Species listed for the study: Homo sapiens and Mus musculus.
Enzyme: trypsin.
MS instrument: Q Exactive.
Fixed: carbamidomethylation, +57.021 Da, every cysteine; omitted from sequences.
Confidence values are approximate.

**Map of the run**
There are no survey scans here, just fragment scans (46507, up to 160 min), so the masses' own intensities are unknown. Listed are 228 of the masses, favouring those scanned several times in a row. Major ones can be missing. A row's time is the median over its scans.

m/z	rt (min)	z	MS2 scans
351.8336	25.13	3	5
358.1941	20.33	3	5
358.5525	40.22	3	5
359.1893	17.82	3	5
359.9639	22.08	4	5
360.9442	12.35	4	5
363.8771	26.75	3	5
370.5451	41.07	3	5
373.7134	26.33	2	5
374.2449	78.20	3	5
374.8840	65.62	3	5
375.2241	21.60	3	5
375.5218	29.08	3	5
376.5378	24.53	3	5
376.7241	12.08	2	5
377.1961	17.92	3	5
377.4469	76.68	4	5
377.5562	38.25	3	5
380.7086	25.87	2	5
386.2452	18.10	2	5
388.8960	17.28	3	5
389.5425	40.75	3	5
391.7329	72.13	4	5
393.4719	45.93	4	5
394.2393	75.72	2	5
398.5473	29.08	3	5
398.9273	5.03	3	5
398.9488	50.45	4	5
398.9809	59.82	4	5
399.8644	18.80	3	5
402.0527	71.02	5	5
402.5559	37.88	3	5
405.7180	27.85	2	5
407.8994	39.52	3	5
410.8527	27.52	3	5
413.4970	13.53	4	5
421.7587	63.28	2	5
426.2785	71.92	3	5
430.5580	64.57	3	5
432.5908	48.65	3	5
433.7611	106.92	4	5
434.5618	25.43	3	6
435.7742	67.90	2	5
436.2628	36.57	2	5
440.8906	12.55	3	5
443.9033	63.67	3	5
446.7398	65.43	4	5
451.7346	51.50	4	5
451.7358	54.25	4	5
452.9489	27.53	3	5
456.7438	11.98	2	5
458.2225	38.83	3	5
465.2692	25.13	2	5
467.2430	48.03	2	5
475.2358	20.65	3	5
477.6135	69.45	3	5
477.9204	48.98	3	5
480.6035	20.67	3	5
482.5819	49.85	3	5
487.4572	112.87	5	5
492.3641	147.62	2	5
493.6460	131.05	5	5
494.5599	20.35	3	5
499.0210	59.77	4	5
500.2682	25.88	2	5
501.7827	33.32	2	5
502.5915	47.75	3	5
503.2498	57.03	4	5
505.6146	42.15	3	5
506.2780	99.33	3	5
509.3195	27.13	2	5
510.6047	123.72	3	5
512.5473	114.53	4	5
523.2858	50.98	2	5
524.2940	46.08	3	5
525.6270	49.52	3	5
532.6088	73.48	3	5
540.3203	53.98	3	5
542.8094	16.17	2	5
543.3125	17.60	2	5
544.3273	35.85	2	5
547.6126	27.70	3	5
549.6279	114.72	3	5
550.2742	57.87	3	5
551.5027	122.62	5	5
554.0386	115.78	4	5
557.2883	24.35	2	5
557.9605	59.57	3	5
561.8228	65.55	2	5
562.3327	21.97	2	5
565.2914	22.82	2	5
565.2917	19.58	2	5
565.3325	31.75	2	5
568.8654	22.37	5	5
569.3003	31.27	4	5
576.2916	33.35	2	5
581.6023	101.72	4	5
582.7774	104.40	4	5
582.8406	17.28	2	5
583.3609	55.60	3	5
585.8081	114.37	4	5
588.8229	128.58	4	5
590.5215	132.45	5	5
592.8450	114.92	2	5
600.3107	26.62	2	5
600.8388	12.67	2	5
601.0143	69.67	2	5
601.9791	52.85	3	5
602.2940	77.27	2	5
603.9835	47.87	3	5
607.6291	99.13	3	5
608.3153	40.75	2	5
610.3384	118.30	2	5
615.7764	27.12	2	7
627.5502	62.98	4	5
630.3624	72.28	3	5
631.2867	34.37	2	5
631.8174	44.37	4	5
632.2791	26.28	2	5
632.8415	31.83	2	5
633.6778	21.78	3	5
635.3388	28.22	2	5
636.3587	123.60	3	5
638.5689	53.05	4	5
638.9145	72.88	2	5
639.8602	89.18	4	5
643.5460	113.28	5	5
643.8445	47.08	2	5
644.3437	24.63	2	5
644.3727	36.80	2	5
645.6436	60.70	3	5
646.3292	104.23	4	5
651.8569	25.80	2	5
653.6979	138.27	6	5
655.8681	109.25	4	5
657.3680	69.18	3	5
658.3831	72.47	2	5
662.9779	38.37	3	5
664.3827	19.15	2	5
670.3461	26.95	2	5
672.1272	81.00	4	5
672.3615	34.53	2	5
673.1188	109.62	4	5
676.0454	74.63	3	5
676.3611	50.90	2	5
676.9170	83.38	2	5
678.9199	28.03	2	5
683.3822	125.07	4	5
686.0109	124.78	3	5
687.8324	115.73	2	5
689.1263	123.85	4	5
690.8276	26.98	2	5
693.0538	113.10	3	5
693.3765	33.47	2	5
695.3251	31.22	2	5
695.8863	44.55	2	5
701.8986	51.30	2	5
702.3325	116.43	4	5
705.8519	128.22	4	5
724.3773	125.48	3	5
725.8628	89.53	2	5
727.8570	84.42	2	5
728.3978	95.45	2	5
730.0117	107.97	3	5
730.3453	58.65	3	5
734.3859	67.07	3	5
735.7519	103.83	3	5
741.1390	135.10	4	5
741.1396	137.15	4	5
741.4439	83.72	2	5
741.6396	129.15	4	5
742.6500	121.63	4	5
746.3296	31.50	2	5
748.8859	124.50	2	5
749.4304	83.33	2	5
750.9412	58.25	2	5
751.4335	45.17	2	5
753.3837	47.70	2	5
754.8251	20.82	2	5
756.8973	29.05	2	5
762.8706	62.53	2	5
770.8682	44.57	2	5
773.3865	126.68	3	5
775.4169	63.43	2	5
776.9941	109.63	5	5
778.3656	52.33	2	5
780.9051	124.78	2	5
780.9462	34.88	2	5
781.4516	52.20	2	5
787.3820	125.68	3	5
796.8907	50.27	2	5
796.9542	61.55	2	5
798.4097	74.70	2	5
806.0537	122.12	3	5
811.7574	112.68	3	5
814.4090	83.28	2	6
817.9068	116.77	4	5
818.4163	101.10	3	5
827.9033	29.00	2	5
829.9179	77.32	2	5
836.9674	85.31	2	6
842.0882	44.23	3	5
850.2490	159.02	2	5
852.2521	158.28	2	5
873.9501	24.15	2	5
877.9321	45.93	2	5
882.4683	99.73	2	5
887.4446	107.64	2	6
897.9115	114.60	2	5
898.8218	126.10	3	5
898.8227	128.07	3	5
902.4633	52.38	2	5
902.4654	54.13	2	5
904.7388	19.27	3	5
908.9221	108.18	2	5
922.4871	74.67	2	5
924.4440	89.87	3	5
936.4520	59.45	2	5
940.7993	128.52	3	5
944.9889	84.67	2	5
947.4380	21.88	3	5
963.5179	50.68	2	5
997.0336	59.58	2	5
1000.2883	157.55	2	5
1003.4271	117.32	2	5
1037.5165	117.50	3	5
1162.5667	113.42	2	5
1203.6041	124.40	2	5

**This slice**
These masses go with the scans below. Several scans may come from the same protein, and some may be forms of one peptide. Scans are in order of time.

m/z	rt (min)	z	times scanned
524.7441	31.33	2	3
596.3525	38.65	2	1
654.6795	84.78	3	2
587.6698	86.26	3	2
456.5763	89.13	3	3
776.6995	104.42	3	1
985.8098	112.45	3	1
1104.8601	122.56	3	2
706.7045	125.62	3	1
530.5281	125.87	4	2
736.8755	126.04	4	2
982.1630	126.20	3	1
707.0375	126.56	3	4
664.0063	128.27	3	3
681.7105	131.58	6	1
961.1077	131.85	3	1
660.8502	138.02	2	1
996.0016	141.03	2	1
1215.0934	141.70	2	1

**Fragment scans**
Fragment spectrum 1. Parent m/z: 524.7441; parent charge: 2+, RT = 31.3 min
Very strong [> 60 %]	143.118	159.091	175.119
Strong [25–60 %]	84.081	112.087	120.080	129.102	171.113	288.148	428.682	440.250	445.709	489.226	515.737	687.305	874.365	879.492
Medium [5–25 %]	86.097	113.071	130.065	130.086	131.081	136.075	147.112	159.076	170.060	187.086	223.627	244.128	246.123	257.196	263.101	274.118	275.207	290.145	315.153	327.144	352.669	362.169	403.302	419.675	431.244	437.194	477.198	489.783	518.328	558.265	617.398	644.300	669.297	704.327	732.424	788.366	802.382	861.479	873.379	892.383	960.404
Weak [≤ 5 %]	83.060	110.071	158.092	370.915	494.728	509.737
Fragment annotation: {"y1 +R": 175.12, "y2 +D": 290.15, "y4++ +ER": 288.15, "y5 +E": 704.33, "y5++": 352.67, "y6++ +W": 445.71, "y7++ +S": 489.23, "b2 +AS": 159.08, "b7": 874.37, "y1-NH3": 158.09, "y4-NH3": 558.27, "y5-NH3": 687.31, "y6-NH3": 873.38, "y6-NH3++": 437.19, "y7-NH3": 960.40, "b3-H2O": 327.14, "b7-H2O++": 428.68, "a2": 131.08, "precursor-H2O++": 515.74, "internal SW-CO": 246.12, "internal SW": 274.12, "Imm-R-NH3": 112.09, "Imm-W": 159.09}
Call: ASWEERDR
Match confidence: high, 99%
Source protein: Small ribosomal subunit protein mS22 (MRPS22, P82650)
Looks chimeric with: AVFDVDKKK (2+), giving y1 147.11, b2 171.11, y2 275.21, y3 403.30, y4 518.33, y5 617.40, y6 732.42, y7 879.49

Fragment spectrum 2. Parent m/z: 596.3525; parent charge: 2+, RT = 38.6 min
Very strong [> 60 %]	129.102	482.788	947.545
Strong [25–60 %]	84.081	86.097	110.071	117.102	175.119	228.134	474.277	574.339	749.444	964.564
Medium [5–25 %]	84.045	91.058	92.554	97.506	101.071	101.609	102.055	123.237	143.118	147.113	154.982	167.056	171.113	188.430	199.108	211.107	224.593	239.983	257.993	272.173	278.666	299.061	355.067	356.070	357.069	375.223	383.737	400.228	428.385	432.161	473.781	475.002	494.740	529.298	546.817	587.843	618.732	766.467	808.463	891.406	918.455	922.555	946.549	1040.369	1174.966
Fragment annotation: {"y1 +R": 175.12, "y2 +P": 272.17, "y3 +Q": 400.23, "y6 +PLR": 766.47, "y6++": 383.74, "y8 +PT": 964.56, "y8++": 482.79, "y9++ +Q": 546.82, "b2 +VQ": 228.13, "y6-NH3": 749.44, "y6-NH3++": 375.22, "y8-H2O": 946.55, "y8-NH3": 947.55, "y8-H2O++": 473.78, "y8-NH3++": 474.28, "b2-NH3": 211.11, "precursor-NH3++": 587.84, "internal PT-CO": 171.11, "internal PT": 199.11, "Imm-Q-NH3": 84.05, "Imm-L/I": 86.10, "Imm-Q": 101.07}
Call: VQPTPLRQPR
Match confidence: high, 99%
Source protein: Protein adenylyltransferase SelO, mitochondrial (SELENOO, Q9BVL4)

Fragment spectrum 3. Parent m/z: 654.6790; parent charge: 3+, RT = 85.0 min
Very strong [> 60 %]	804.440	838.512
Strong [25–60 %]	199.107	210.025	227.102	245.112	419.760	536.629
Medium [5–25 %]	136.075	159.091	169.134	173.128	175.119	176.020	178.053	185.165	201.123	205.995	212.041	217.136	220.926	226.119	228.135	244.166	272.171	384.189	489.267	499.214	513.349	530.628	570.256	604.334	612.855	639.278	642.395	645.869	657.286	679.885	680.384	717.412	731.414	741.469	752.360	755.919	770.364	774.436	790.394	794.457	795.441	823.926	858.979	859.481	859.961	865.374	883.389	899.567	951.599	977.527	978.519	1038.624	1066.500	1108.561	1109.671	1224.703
Fragment annotation: {"y1 +R": 175.12, "y2 +P": 272.17, "y4 +KL": 513.35, "y5 +E": 642.40, "y6 +V": 741.47, "y7 +P": 838.51, "y7++": 419.76, "y8 +I": 951.60, "y9 +S": 1038.62, "y10 +A": 1109.67, "y11 +D": 1224.70, "y11++": 612.86, "y14++ +GTQ": 755.92, "y15++ +P": 804.44, "b3 +GAP": 226.12, "y11-NH3++": 604.33, "y15-H2O++": 795.44, "y16-H2O++": 859.96, "internal PGTQ": 384.19, "internal PGTQD": 499.21, "internal PGTQDA": 570.26}
Call: GAPEPGTQDASIPVEKLPR
Match confidence: high, 99%
Source protein: NAD-dependent protein deacylase sirtuin-5, mitochondrial (SIRT5, Q9NXA8)

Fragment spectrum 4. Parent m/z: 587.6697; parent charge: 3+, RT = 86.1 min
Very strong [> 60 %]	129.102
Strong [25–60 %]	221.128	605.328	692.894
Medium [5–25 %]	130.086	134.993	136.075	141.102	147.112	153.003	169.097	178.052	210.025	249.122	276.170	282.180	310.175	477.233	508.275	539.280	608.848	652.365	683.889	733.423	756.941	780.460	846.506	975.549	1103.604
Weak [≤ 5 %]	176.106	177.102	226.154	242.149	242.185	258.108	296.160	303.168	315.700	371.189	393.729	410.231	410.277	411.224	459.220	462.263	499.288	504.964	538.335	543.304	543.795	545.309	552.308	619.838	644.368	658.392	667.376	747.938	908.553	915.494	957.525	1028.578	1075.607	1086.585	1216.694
Fragment annotation: {"y1 +K": 147.11, "y2 +Y": 310.18, "y3 +T": 411.22, "y4 +P": 508.28, "y5 +P": 605.33, "y5++": 303.17, "y6 +K": 733.42, "y7 +L": 846.51, "y8 +E": 975.55, "y9 +Q": 1103.60, "y9++": 552.31, "y10 +I": 1216.69, "y10++": 608.85, "y11++ +A": 644.37, "y12++ +P": 692.89, "y12+++": 462.26, "y13++ +K": 756.94, "y13+++": 504.96, "b2 +TF": 249.12, "b5 +KPA": 545.31, "b6 +I": 658.39, "b7++ +Q": 393.73, "b8 +E": 915.49, "b9 +L": 1028.58, "y1-H2O": 129.10, "y1-NH3": 130.09, "y9-NH3": 1086.59, "y9-H2O++": 543.30, "y9-NH3++": 543.80, "y12-H2O++": 683.89, "y13-H2O++": 747.94, "b12-NH3++": 667.38, "a2": 221.13, "internal PA-CO": 141.10, "internal PA": 169.10, "internal KP": 226.15, "internal IQ": 242.15, "internal LK": 242.19, "internal QE": 258.11, "internal FK": 276.17, "internal PAI": 282.18, "internal PPT": 296.16, "internal IQE": 371.19, "internal KPAI": 410.28, "internal PPTY": 459.22, "internal QELK": 499.29, "internal PAIQE": 539.28, "internal PAIQEL": 652.37, "Imm-Y": 136.08}
Call: TFKPAIQELKPPTYK
Match confidence: high, 99%
Source protein: Small ribosomal subunit protein mS22 (MRPS22, P82650)

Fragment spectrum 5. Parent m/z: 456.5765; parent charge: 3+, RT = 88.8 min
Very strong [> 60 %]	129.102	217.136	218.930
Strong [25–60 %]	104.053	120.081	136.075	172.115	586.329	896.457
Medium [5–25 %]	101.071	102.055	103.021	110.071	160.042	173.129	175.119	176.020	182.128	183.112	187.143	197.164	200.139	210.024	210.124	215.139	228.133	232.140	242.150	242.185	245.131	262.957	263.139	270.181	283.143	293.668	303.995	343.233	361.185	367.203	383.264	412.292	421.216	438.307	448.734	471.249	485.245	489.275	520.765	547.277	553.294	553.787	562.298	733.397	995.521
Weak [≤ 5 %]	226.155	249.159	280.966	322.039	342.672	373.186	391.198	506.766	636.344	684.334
Fragment annotation: {"y1 +R": 175.12, "y2 +G": 232.14, "y3 +E": 361.19, "y4 +K": 489.28, "y5 +P": 586.33, "y5++": 293.67, "y6 +F": 733.40, "y6++": 367.20, "y7 +Y": 896.46, "y7++": 448.73, "y8 +V": 995.52, "y9++ +Q": 562.30, "b2 +MI": 245.13, "b3 +Q": 373.19, "y9-H2O++": 553.29, "y9-NH3++": 553.79, "a2": 217.14, "internal QV-CO": 200.14, "internal PK": 226.16, "internal QV": 228.13, "internal IQ": 242.15, "internal VY": 263.14, "internal QVY": 391.20, "Imm-Q": 101.07, "Imm-E": 102.06, "Imm-M": 104.05, "Imm-F": 120.08, "Imm-Y": 136.08}
Call: MIQVYFPKEGR
Match confidence: high, 99%
Source protein: Small ribosomal subunit protein mS22 (MRPS22, P82650)

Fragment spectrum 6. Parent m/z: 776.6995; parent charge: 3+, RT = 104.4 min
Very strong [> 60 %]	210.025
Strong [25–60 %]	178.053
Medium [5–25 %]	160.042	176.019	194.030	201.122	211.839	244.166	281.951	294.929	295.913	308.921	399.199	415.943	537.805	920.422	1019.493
Fragment annotation: no ion series assigned
Call: not identified

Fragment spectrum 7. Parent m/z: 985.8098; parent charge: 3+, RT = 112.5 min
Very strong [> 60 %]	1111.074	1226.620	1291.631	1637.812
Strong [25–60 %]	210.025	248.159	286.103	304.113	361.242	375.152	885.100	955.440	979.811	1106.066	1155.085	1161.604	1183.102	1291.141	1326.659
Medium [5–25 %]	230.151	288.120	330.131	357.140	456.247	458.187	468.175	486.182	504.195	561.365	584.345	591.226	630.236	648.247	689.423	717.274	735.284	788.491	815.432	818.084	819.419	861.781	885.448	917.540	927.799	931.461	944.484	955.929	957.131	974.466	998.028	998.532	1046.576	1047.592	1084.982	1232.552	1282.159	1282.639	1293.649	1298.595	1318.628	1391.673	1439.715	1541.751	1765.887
Fragment annotation: {"y2 +TK": 248.16, "y3 +L": 361.24, "y5 +SI": 561.37, "y6 +Q": 689.42, "y7 +V": 788.49, "y8 +E": 917.54, "y9 +E": 1046.58, "y10 +D": 1161.60, "y12 +FM": 1439.72, "y14 +PT": 1637.81, "y14++": 819.42, "y15 +K": 1765.89, "y17++ +TK": 998.03, "b3 +SEA": 288.12, "b13": 1318.63, "b18++": 955.44, "y2-H2O": 230.15, "b23-H2O++": 1232.55, "precursor-H2O+++": 979.81, "internal SP(ox)E": 330.13, "y17++ 13C": 998.53}
Call: SEAAESGSP(ox)ETKKPTFMDEEVQSILTK
Match confidence: high, 99%
Source protein: Small ribosomal subunit protein mS22 (MRPS22, P82650)

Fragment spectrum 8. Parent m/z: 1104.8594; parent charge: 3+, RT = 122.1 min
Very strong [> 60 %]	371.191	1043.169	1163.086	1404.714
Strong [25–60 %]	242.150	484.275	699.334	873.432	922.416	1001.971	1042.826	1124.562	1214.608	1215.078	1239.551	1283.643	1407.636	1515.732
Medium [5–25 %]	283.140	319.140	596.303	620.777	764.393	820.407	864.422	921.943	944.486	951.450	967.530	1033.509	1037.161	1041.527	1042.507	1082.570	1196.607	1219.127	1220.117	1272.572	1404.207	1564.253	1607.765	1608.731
Fragment annotation: {"y2 +YH": 319.14, "y7": 922.42, "y10 +PGY": 1239.55, "y12 +PA": 1407.64, "y18++": 1001.97, "y22++": 1215.08, "y23++ +D": 1272.57, "y27++": 1515.73, "y28++ +P": 1564.25, "y28+++": 1043.17, "b3 +NAP": 283.14, "internal PPKDGT": 596.30, "internal PPFLED": 699.33}
Call: NAPPFLEDPSQ(deam)LPPKDGTPAPGYPSYQQYH
Match confidence: medium, 65%
Also possible: NAPPFLEDPSQLPPKDGTPAPGYPSYQQYH isolated at M+1 (very low, 20%)
A deamidated peptide is hard to tell from a heavier isotope of the unmodified one.
Source protein: Mitochondrial import inner membrane translocase subunit Tim17-B (TIMM17B, O60830)

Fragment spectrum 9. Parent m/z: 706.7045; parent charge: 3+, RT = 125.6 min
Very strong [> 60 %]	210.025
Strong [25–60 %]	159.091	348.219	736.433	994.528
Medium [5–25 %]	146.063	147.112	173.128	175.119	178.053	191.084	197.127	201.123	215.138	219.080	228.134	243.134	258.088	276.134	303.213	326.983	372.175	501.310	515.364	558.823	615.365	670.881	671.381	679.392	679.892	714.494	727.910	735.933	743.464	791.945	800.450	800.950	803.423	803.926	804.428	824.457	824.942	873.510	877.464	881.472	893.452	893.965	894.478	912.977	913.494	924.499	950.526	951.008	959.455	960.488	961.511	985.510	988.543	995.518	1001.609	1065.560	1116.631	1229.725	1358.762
Fragment annotation: {"y1 +K": 147.11, "y2 +R": 303.21, "y4 +LV": 515.36, "y6 +AK": 714.49, "y9 +GTE": 1001.61, "y9++": 501.31, "y12++ +ELN": 679.39, "y13++ +L": 735.93, "y14++ +E": 800.45, "y17++ +GGW": 950.53, "b2 +MS": 219.08, "y12-NH3++": 670.88, "y14-NH3++": 791.95, "y16-NH3++": 913.49, "y18-NH3++": 985.51, "b3-H2O": 258.09, "a2": 191.08, "internal ELE": 372.18, "Imm-W": 159.09, "y14++ 13C": 800.95}
Call: MSGGWELELNGTEAKLVRK
Match confidence: high, 99%
Source protein: Complement component 1 Q subcomponent-binding protein, mitochondrial (C1QBP, Q07021)

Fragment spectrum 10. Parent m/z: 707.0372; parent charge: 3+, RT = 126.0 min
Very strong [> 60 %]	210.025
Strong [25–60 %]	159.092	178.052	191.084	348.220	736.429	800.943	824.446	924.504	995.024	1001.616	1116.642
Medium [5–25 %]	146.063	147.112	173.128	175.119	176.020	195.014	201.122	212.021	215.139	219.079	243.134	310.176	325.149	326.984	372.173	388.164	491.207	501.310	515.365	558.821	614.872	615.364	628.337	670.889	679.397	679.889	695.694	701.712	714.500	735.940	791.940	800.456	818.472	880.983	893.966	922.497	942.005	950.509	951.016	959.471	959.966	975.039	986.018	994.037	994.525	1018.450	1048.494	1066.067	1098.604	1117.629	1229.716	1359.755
Relative to scan 9, this peptide measures about 1.00 Da heavier. Recurring here: scan 9's b2, y1, y4, y6, y9 and y9++. Moved by the same mass, divided by the ion's charge: scan 9's y12++ to 679.89, y13++ to 736.43, y14++ to 800.94, y17++ to 951.02.
Fragment annotation: {"y1 +K": 147.11, "y4 +LVR": 515.37, "y6 +AK": 714.50, "y9 +GTE": 1001.62, "y9++": 501.31, "y10 +N(deam)": 1116.64, "y10++": 558.82, "y11 +L": 1229.72, "y11++": 615.36, "y12++ +E": 679.89, "y13++ +L": 736.43, "y14++ +E": 800.94, "y16++ +GW": 922.50, "y17++ +G": 951.02, "y18++ +S": 994.53, "b2 +MS": 219.08, "y12-H2O++": 670.89, "y14-H2O++": 791.94, "y17-H2O++": 942.01, "y18-NH3++": 986.02, "a2": 191.08, "internal SGGW": 388.16, "Imm-W": 159.09, "y18++ 13C": 995.02}
Call: MSGGWELELN(deam)GTEAKLVRK
Match confidence: fairly high, 90%
Source protein: Complement component 1 Q subcomponent-binding protein, mitochondrial (C1QBP, Q07021)

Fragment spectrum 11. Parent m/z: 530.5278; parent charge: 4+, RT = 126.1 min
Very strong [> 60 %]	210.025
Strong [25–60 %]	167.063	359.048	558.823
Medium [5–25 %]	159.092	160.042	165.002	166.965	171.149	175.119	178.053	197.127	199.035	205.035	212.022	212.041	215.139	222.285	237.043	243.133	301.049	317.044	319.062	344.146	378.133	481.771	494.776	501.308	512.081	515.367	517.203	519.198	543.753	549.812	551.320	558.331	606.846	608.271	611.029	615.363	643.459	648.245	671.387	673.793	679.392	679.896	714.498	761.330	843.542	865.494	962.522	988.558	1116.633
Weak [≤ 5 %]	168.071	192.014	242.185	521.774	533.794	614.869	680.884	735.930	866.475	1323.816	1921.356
Same neutral mass as scan 10, at another charge and at about the same time. Shared peaks include scan 10's y4, y6, y9++, y10, y10++ and y11++.
Fragment annotation: {"y4": 515.37, "y5 +K": 643.46, "y6 +A": 714.50, "y7 +E": 843.54, "y9++ +GT": 501.31, "y10 +N(deam)": 1116.63, "y10++": 558.82, "y11++ +L": 615.36, "b5": 519.20, "b6 +E": 648.25, "b7 +L": 761.33, "y10-H2O++": 549.81, "y11-NH3++": 606.85, "Imm-W": 159.09}
Call: MSGGWELELN(deam)GTEAKLVRK
Match confidence: high, 98%
Source protein: Complement component 1 Q subcomponent-binding protein, mitochondrial (C1QBP, Q07021)

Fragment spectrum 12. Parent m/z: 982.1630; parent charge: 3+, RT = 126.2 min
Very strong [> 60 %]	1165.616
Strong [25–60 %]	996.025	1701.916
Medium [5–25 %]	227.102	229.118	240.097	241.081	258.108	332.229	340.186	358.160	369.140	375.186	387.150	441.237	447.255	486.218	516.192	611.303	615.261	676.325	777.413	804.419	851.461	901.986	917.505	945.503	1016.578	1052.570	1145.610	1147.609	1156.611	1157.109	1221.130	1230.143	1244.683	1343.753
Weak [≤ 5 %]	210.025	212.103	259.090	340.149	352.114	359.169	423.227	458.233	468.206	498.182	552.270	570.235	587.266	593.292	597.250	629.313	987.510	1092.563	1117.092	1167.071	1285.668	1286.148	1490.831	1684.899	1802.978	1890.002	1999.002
Fragment annotation: {"y3 +GKK": 332.23, "y4 +D": 447.26, "y6 +ND": 676.33, "y7 +K": 804.42, "y8 +I": 917.51, "y9 +V": 1016.58, "y10 +E": 1145.61, "y11 +V": 1244.68, "y12 +V": 1343.75, "y13 +F": 1490.83, "y15 +PN": 1701.92, "y15++": 851.46, "y16 +T": 1802.98, "y16++": 901.99, "y17 +S": 1890.00, "y17++": 945.50, "y18++ +T": 996.03, "y19++ +L": 1052.57, "y20++ +E": 1117.09, "y21++ +P": 1165.62, "y22++ +E": 1230.14, "b2 +VE": 229.12, "b3 +E": 358.16, "b4 +Q": 486.22, "b5 +E": 615.26, "y15-NH3": 1684.90, "y18-NH3++": 987.51, "y21-H2O++": 1156.61, "y21-NH3++": 1157.11, "y22-H2O++": 1221.13, "b3-H2O": 340.15, "b4-H2O": 468.21, "b5-H2O": 597.25, "a5": 587.27, "internal PN": 212.10, "internal EP": 227.10, "internal EQ-H2O": 240.10, "internal EE-H2O": 241.08, "internal EQ": 258.11, "internal EE": 259.09, "internal PEL": 340.19, "internal PNF": 359.17, "internal EEQ-H2O": 369.14, "internal EEQ": 387.15, "internal PELT": 441.24, "internal EEQE": 516.19, "internal PELTST": 629.31}
Call: VEEQEPELTSTPNFVVEVIKNDDGKK
Match confidence: high, 99%
Source protein: Complement component 1 Q subcomponent-binding protein, mitochondrial (C1QBP, Q07021)

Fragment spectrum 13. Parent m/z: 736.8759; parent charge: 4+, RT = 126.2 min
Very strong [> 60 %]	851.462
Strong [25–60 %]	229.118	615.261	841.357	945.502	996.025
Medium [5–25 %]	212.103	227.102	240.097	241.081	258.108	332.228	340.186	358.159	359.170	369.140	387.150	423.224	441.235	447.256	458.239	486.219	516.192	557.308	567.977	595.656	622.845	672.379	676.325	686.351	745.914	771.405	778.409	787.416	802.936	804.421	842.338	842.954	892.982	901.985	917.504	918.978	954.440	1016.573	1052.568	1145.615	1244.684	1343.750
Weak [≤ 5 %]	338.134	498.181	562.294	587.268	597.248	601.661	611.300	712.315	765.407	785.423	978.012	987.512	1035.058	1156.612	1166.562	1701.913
The same neutral mass as scan 12, at another charge and at about the same time. Shared peaks include scan 12's y11, y12, y15, y15++, y16++, y17++, y18++ and y19++.
Fragment annotation: {"y3 +GKK": 332.23, "y4 +D": 447.26, "y6 +ND": 676.33, "y7 +K": 804.42, "y8 +I": 917.50, "y9 +V": 1016.57, "y10 +E": 1145.62, "y11 +V": 1244.68, "y11++": 622.85, "y12 +V": 1343.75, "y12++": 672.38, "y13++ +F": 745.91, "y14++ +N": 802.94, "y15 +P": 1701.91, "y15++": 851.46, "y15+++": 567.98, "y16++ +T": 901.99, "y16+++": 601.66, "y17++ +S": 945.50, "y18++ +T": 996.03, "y19++ +L": 1052.57, "b2 +VE": 229.12, "b3 +E": 358.16, "b4 +Q": 486.22, "b5 +E": 615.26, "b6 +P": 712.32, "b7 +E": 841.36, "b8 +L": 954.44, "y15-NH3++": 842.95, "y16-H2O++": 892.98, "y18-NH3++": 987.51, "y21-H2O++": 1156.61, "b5-H2O": 597.25, "a5": 587.27, "internal PN": 212.10, "internal EP": 227.10, "internal EQ-H2O": 240.10, "internal EQ": 258.11, "internal PEL": 340.19, "internal PNF": 359.17, "internal EEQ-H2O": 369.14, "internal EEQ": 387.15, "internal PELT": 441.24, "internal PNFV": 458.24, "internal EEQE": 516.19, "internal PNFVV": 557.31, "internal PNFVVE": 686.35}
Call: VEEQEPELTSTPNFVVEVIKNDDGKK
Match confidence: high, 99%
Source protein: Complement component 1 Q subcomponent-binding protein, mitochondrial (C1QBP, Q07021)

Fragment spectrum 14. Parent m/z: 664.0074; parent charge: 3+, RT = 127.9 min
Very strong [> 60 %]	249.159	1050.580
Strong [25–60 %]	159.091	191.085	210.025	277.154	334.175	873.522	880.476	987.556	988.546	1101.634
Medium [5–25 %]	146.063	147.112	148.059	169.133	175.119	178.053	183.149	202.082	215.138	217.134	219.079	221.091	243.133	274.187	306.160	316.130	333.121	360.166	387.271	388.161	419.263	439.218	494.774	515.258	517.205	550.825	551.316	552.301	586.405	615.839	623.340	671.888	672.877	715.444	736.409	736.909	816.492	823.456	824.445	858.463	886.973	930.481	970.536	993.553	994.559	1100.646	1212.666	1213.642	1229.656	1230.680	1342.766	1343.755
Against scan 9, the neutral mass is about 128.09 Da lighter. The peaks in common include scan 9's b2. Moved by the same mass, divided by the ion's charge: scan 9's y2 to 175.12 (y1 here), y4 to 387.27 (y3 here), y6 to 586.41 (y5 here), y9 to 873.52 (y8 here), y13++ to 671.89 (y12++ here).
Fragment annotation: {"y1 +R": 175.12, "y2 +V": 274.19, "y3 +L": 387.27, "y5 +AK": 586.41, "y6 +E": 715.44, "y7 +T": 816.49, "y8 +G": 873.52, "y9 +N": 987.56, "y10 +L": 1100.65, "y10++": 550.83, "y12 +LE": 1342.77, "y12++": 671.89, "y13++ +E": 736.41, "b2 +MS": 219.08, "b4 +GG": 333.12, "y9-NH3": 970.54, "y11-NH3": 1212.67, "a2": 191.09, "internal SGG": 202.08, "internal SGGW": 388.16, "Imm-W": 159.09, "y13++ 13C": 736.91}
Call: MSGGWELELNGTEAKLVR
Match confidence: high, 99%
Source protein: Complement component 1 Q subcomponent-binding protein, mitochondrial (C1QBP, Q07021)

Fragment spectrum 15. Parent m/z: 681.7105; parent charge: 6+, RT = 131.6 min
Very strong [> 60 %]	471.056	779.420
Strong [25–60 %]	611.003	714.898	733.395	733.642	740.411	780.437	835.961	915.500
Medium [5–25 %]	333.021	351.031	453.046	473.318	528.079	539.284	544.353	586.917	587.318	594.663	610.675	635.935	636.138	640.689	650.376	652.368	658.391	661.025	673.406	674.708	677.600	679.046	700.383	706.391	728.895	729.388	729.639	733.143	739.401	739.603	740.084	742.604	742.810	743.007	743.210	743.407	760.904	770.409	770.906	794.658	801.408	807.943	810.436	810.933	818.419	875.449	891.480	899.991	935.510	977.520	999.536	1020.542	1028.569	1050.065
Compared with scan 4, this peptide measures about 2324.23 Da heavier. Shared peaks include that scan's b6, b8 and b9.
Fragment annotation: {"y4": 473.32, "y5 +A": 544.35, "y6 +E": 673.41, "y12++": 650.38, "y13++ +E": 714.90, "y14++ +E": 779.42, "y15++ +L": 835.96, "y16++ +Q": 899.99, "y17++ +A": 935.51, "y18++ +Q": 999.54, "y19++ +T": 1050.07, "y19+++": 700.38, "b6": 658.39, "b8 +QE": 915.50, "b9 +L": 1028.57, "b14++": 807.94, "b19+++": 739.40, "y13-NH3++": 706.39, "y14-H2O++": 770.41, "y14-NH3++": 770.91, "y16-NH3++": 891.48, "internal PAIQE": 539.28, "internal PPTYK": 587.32, "internal PAIQEL": 652.37}
Call: TFKPAIQELKPPTYKLMTQAQLEEATRQAVEAAKVR
Match confidence: fairly high, 90%
Source protein: Small ribosomal subunit protein mS22 (MRPS22, P82650)

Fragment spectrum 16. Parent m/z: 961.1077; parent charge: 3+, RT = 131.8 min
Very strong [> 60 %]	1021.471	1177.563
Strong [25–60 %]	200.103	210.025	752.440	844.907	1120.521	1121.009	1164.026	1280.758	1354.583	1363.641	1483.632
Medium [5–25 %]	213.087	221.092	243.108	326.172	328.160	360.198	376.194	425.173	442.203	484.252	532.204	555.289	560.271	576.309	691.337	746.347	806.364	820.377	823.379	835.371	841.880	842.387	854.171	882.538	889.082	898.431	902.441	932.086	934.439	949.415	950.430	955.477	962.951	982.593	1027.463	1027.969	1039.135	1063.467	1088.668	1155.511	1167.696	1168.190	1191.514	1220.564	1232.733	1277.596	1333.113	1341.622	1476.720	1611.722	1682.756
Fragment annotation: {"y4": 376.19, "y6 +SL": 576.31, "y7 +D": 691.34, "y8 +E": 820.38, "y9 +E": 949.42, "y10 +N": 1063.47, "y11 +Q": 1191.51, "y12 +Y": 1354.58, "y13 +E": 1483.63, "y14 +K": 1611.72, "y14++": 806.36, "y15 +A": 1682.76, "y15++": 841.88, "y16++ +I": 898.43, "y17++ +E": 962.95, "y18++ +E": 1027.46, "y19++ +W": 1120.52, "y20++ +S": 1164.03, "y21++ +L": 1220.56, "y22++ +N": 1277.60, "y23++ +Q": 1341.62, "b2 +AQ": 200.10, "b3 +Q": 328.16, "b4 +N": 442.20, "b5 +L": 555.29, "y20-NH3++": 1155.51, "y23-NH3++": 1333.11, "b4-NH3": 425.17, "internal QN": 243.11, "internal QQNL": 484.25, "internal SWEE": 532.20, "y15++ 13C": 842.39, "y18++ 13C": 1027.97}
Call: AQQNLSWEEIAKEYQNEEDSLGGSR
Match confidence: fairly high, 90%
Source protein: 2-methoxy-6-polyprenyl-1,4-benzoquinol methylase, mitochondrial (COQ5, Q5HYK3)
Looks chimeric with: FSPDLWGVSVCTVDGQR (2+), giving y3 360.20, b5 560.27, b6 746.35, y7 835.37, b8 902.44, y8 934.44, y9 1021.47, y11 1177.56, y12 1363.64, y13 1476.72

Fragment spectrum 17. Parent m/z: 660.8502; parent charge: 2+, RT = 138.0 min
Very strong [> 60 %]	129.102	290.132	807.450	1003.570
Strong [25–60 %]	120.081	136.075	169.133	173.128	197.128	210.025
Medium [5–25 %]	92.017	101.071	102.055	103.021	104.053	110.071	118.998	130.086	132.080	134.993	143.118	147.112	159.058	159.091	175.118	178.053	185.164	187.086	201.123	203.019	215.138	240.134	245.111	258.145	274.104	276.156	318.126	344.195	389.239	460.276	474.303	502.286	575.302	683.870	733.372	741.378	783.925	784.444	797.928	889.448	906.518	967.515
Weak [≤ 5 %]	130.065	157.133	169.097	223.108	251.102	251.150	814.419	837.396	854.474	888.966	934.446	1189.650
Fragment annotation: {"y1 +R": 175.12, "y4 +TVV": 474.30, "y6 +FW": 807.45, "y7 +V": 906.52, "y8 +P": 1003.57, "y8++": 502.29, "y9 +W": 1189.65, "b2 +MW": 318.13, "a2": 290.13, "internal PVF": 344.20, "Imm-M": 104.05, "Imm-F": 120.08, "Imm-W": 159.09}
Call: MWPVFWTVVR
Match confidence: high, 99%
Source protein: Small integral membrane protein 12 (SMIM12, Q96EX1)

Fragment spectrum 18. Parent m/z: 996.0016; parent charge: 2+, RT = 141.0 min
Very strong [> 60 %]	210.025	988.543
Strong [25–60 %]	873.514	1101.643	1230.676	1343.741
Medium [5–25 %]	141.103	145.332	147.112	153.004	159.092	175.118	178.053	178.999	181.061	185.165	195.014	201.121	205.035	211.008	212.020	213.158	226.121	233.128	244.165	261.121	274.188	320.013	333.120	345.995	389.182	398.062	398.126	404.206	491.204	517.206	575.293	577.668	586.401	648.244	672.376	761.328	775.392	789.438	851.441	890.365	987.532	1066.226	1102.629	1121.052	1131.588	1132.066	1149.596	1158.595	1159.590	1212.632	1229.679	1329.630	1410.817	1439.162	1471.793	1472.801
Against scan 14, the neutral mass is about 0.99 Da heavier. Recurring here: that scan's b4, y1, y2, y5 and y8. Shifted by that mass, divided by the ion's charge: that scan's y9 to 988.54, y10 to 1101.64, y12 to 1343.74, y12++ to 672.38.
Fragment annotation: {"y1 +R": 175.12, "y2 +V": 274.19, "y5 +AKL": 586.40, "y8 +GTE": 873.51, "y9 +N(deam)": 988.54, "y10 +L": 1101.64, "y11 +E": 1230.68, "y12 +L": 1343.74, "y12++": 672.38, "y13 +E": 1472.80, "b4": 333.12, "b6 +WE": 648.24, "b7 +L": 761.33, "b8 +E": 890.37, "internal LV-CO": 185.17, "internal LV": 213.16, "Imm-W": 159.09}
Call: MSGGWELELN(deam)GTEAKLVR
Match confidence: high, 99%
Source protein: Complement component 1 Q subcomponent-binding protein, mitochondrial (C1QBP, Q07021)

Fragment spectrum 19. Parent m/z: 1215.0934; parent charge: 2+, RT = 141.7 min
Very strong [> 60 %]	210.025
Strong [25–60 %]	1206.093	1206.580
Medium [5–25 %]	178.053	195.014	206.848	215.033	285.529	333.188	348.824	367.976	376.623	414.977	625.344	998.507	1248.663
Fragment annotation: no ion series assigned
Call: unassigned

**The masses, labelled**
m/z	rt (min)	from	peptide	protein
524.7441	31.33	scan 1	ASWEERDR	MRPS22
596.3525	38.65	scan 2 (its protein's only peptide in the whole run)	VQPTPLRQPR	SELENOO (rests on one peptide)
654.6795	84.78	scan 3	GAPEPGTQDASIPVEKLPR	SIRT5
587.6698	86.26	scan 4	TFKPAIQELKPPTYK	MRPS22
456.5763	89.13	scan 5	MIQVYFPKEGR	MRPS22
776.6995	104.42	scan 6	unassigned	-
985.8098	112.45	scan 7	SEAAESGSP(ox)ETKKPTFMDEEVQSILTK	MRPS22
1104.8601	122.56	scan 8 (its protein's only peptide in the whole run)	NAPPFLEDPSQ(deam)LPPKDGTPAPGYPSYQQYH (uncertain)	TIMM17B (rests on one peptide)
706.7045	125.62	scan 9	MSGGWELELNGTEAKLVRK	C1QBP
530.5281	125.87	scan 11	MSGGWELELN(deam)GTEAKLVRK	C1QBP
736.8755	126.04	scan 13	VEEQEPELTSTPNFVVEVIKNDDGKK	C1QBP
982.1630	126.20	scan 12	VEEQEPELTSTPNFVVEVIKNDDGKK	C1QBP
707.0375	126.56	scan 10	MSGGWELELN(deam)GTEAKLVRK	C1QBP
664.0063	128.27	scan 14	MSGGWELELNGTEAKLVR	C1QBP
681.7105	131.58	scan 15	TFKPAIQELKPPTYKLMTQAQLEEATRQAVEAAKVR	MRPS22
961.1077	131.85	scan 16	AQQNLSWEEIAKEYQNEEDSLGGSR	COQ5
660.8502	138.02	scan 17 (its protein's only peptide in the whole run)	MWPVFWTVVR	SMIM12 (rests on one peptide)
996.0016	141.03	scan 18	MSGGWELELN(deam)GTEAKLVR	C1QBP
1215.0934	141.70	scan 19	unassigned	-

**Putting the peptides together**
- Scans 1, 4, 5, 7 and 15: 5 peptides of Small ribosomal subunit protein mS22 (MRPS22, P82650). These scans cover residues 55-81, 90-125 and 184-202 of its 360 residues.
- Scans 9, 10, 11, 12, 13, 14 and 18: 3 peptides of Complement component 1 Q subcomponent-binding protein, mitochondrial (C1QBP, Q07021). These scans cover residues 105-123 and 155-180 of its 282 residues.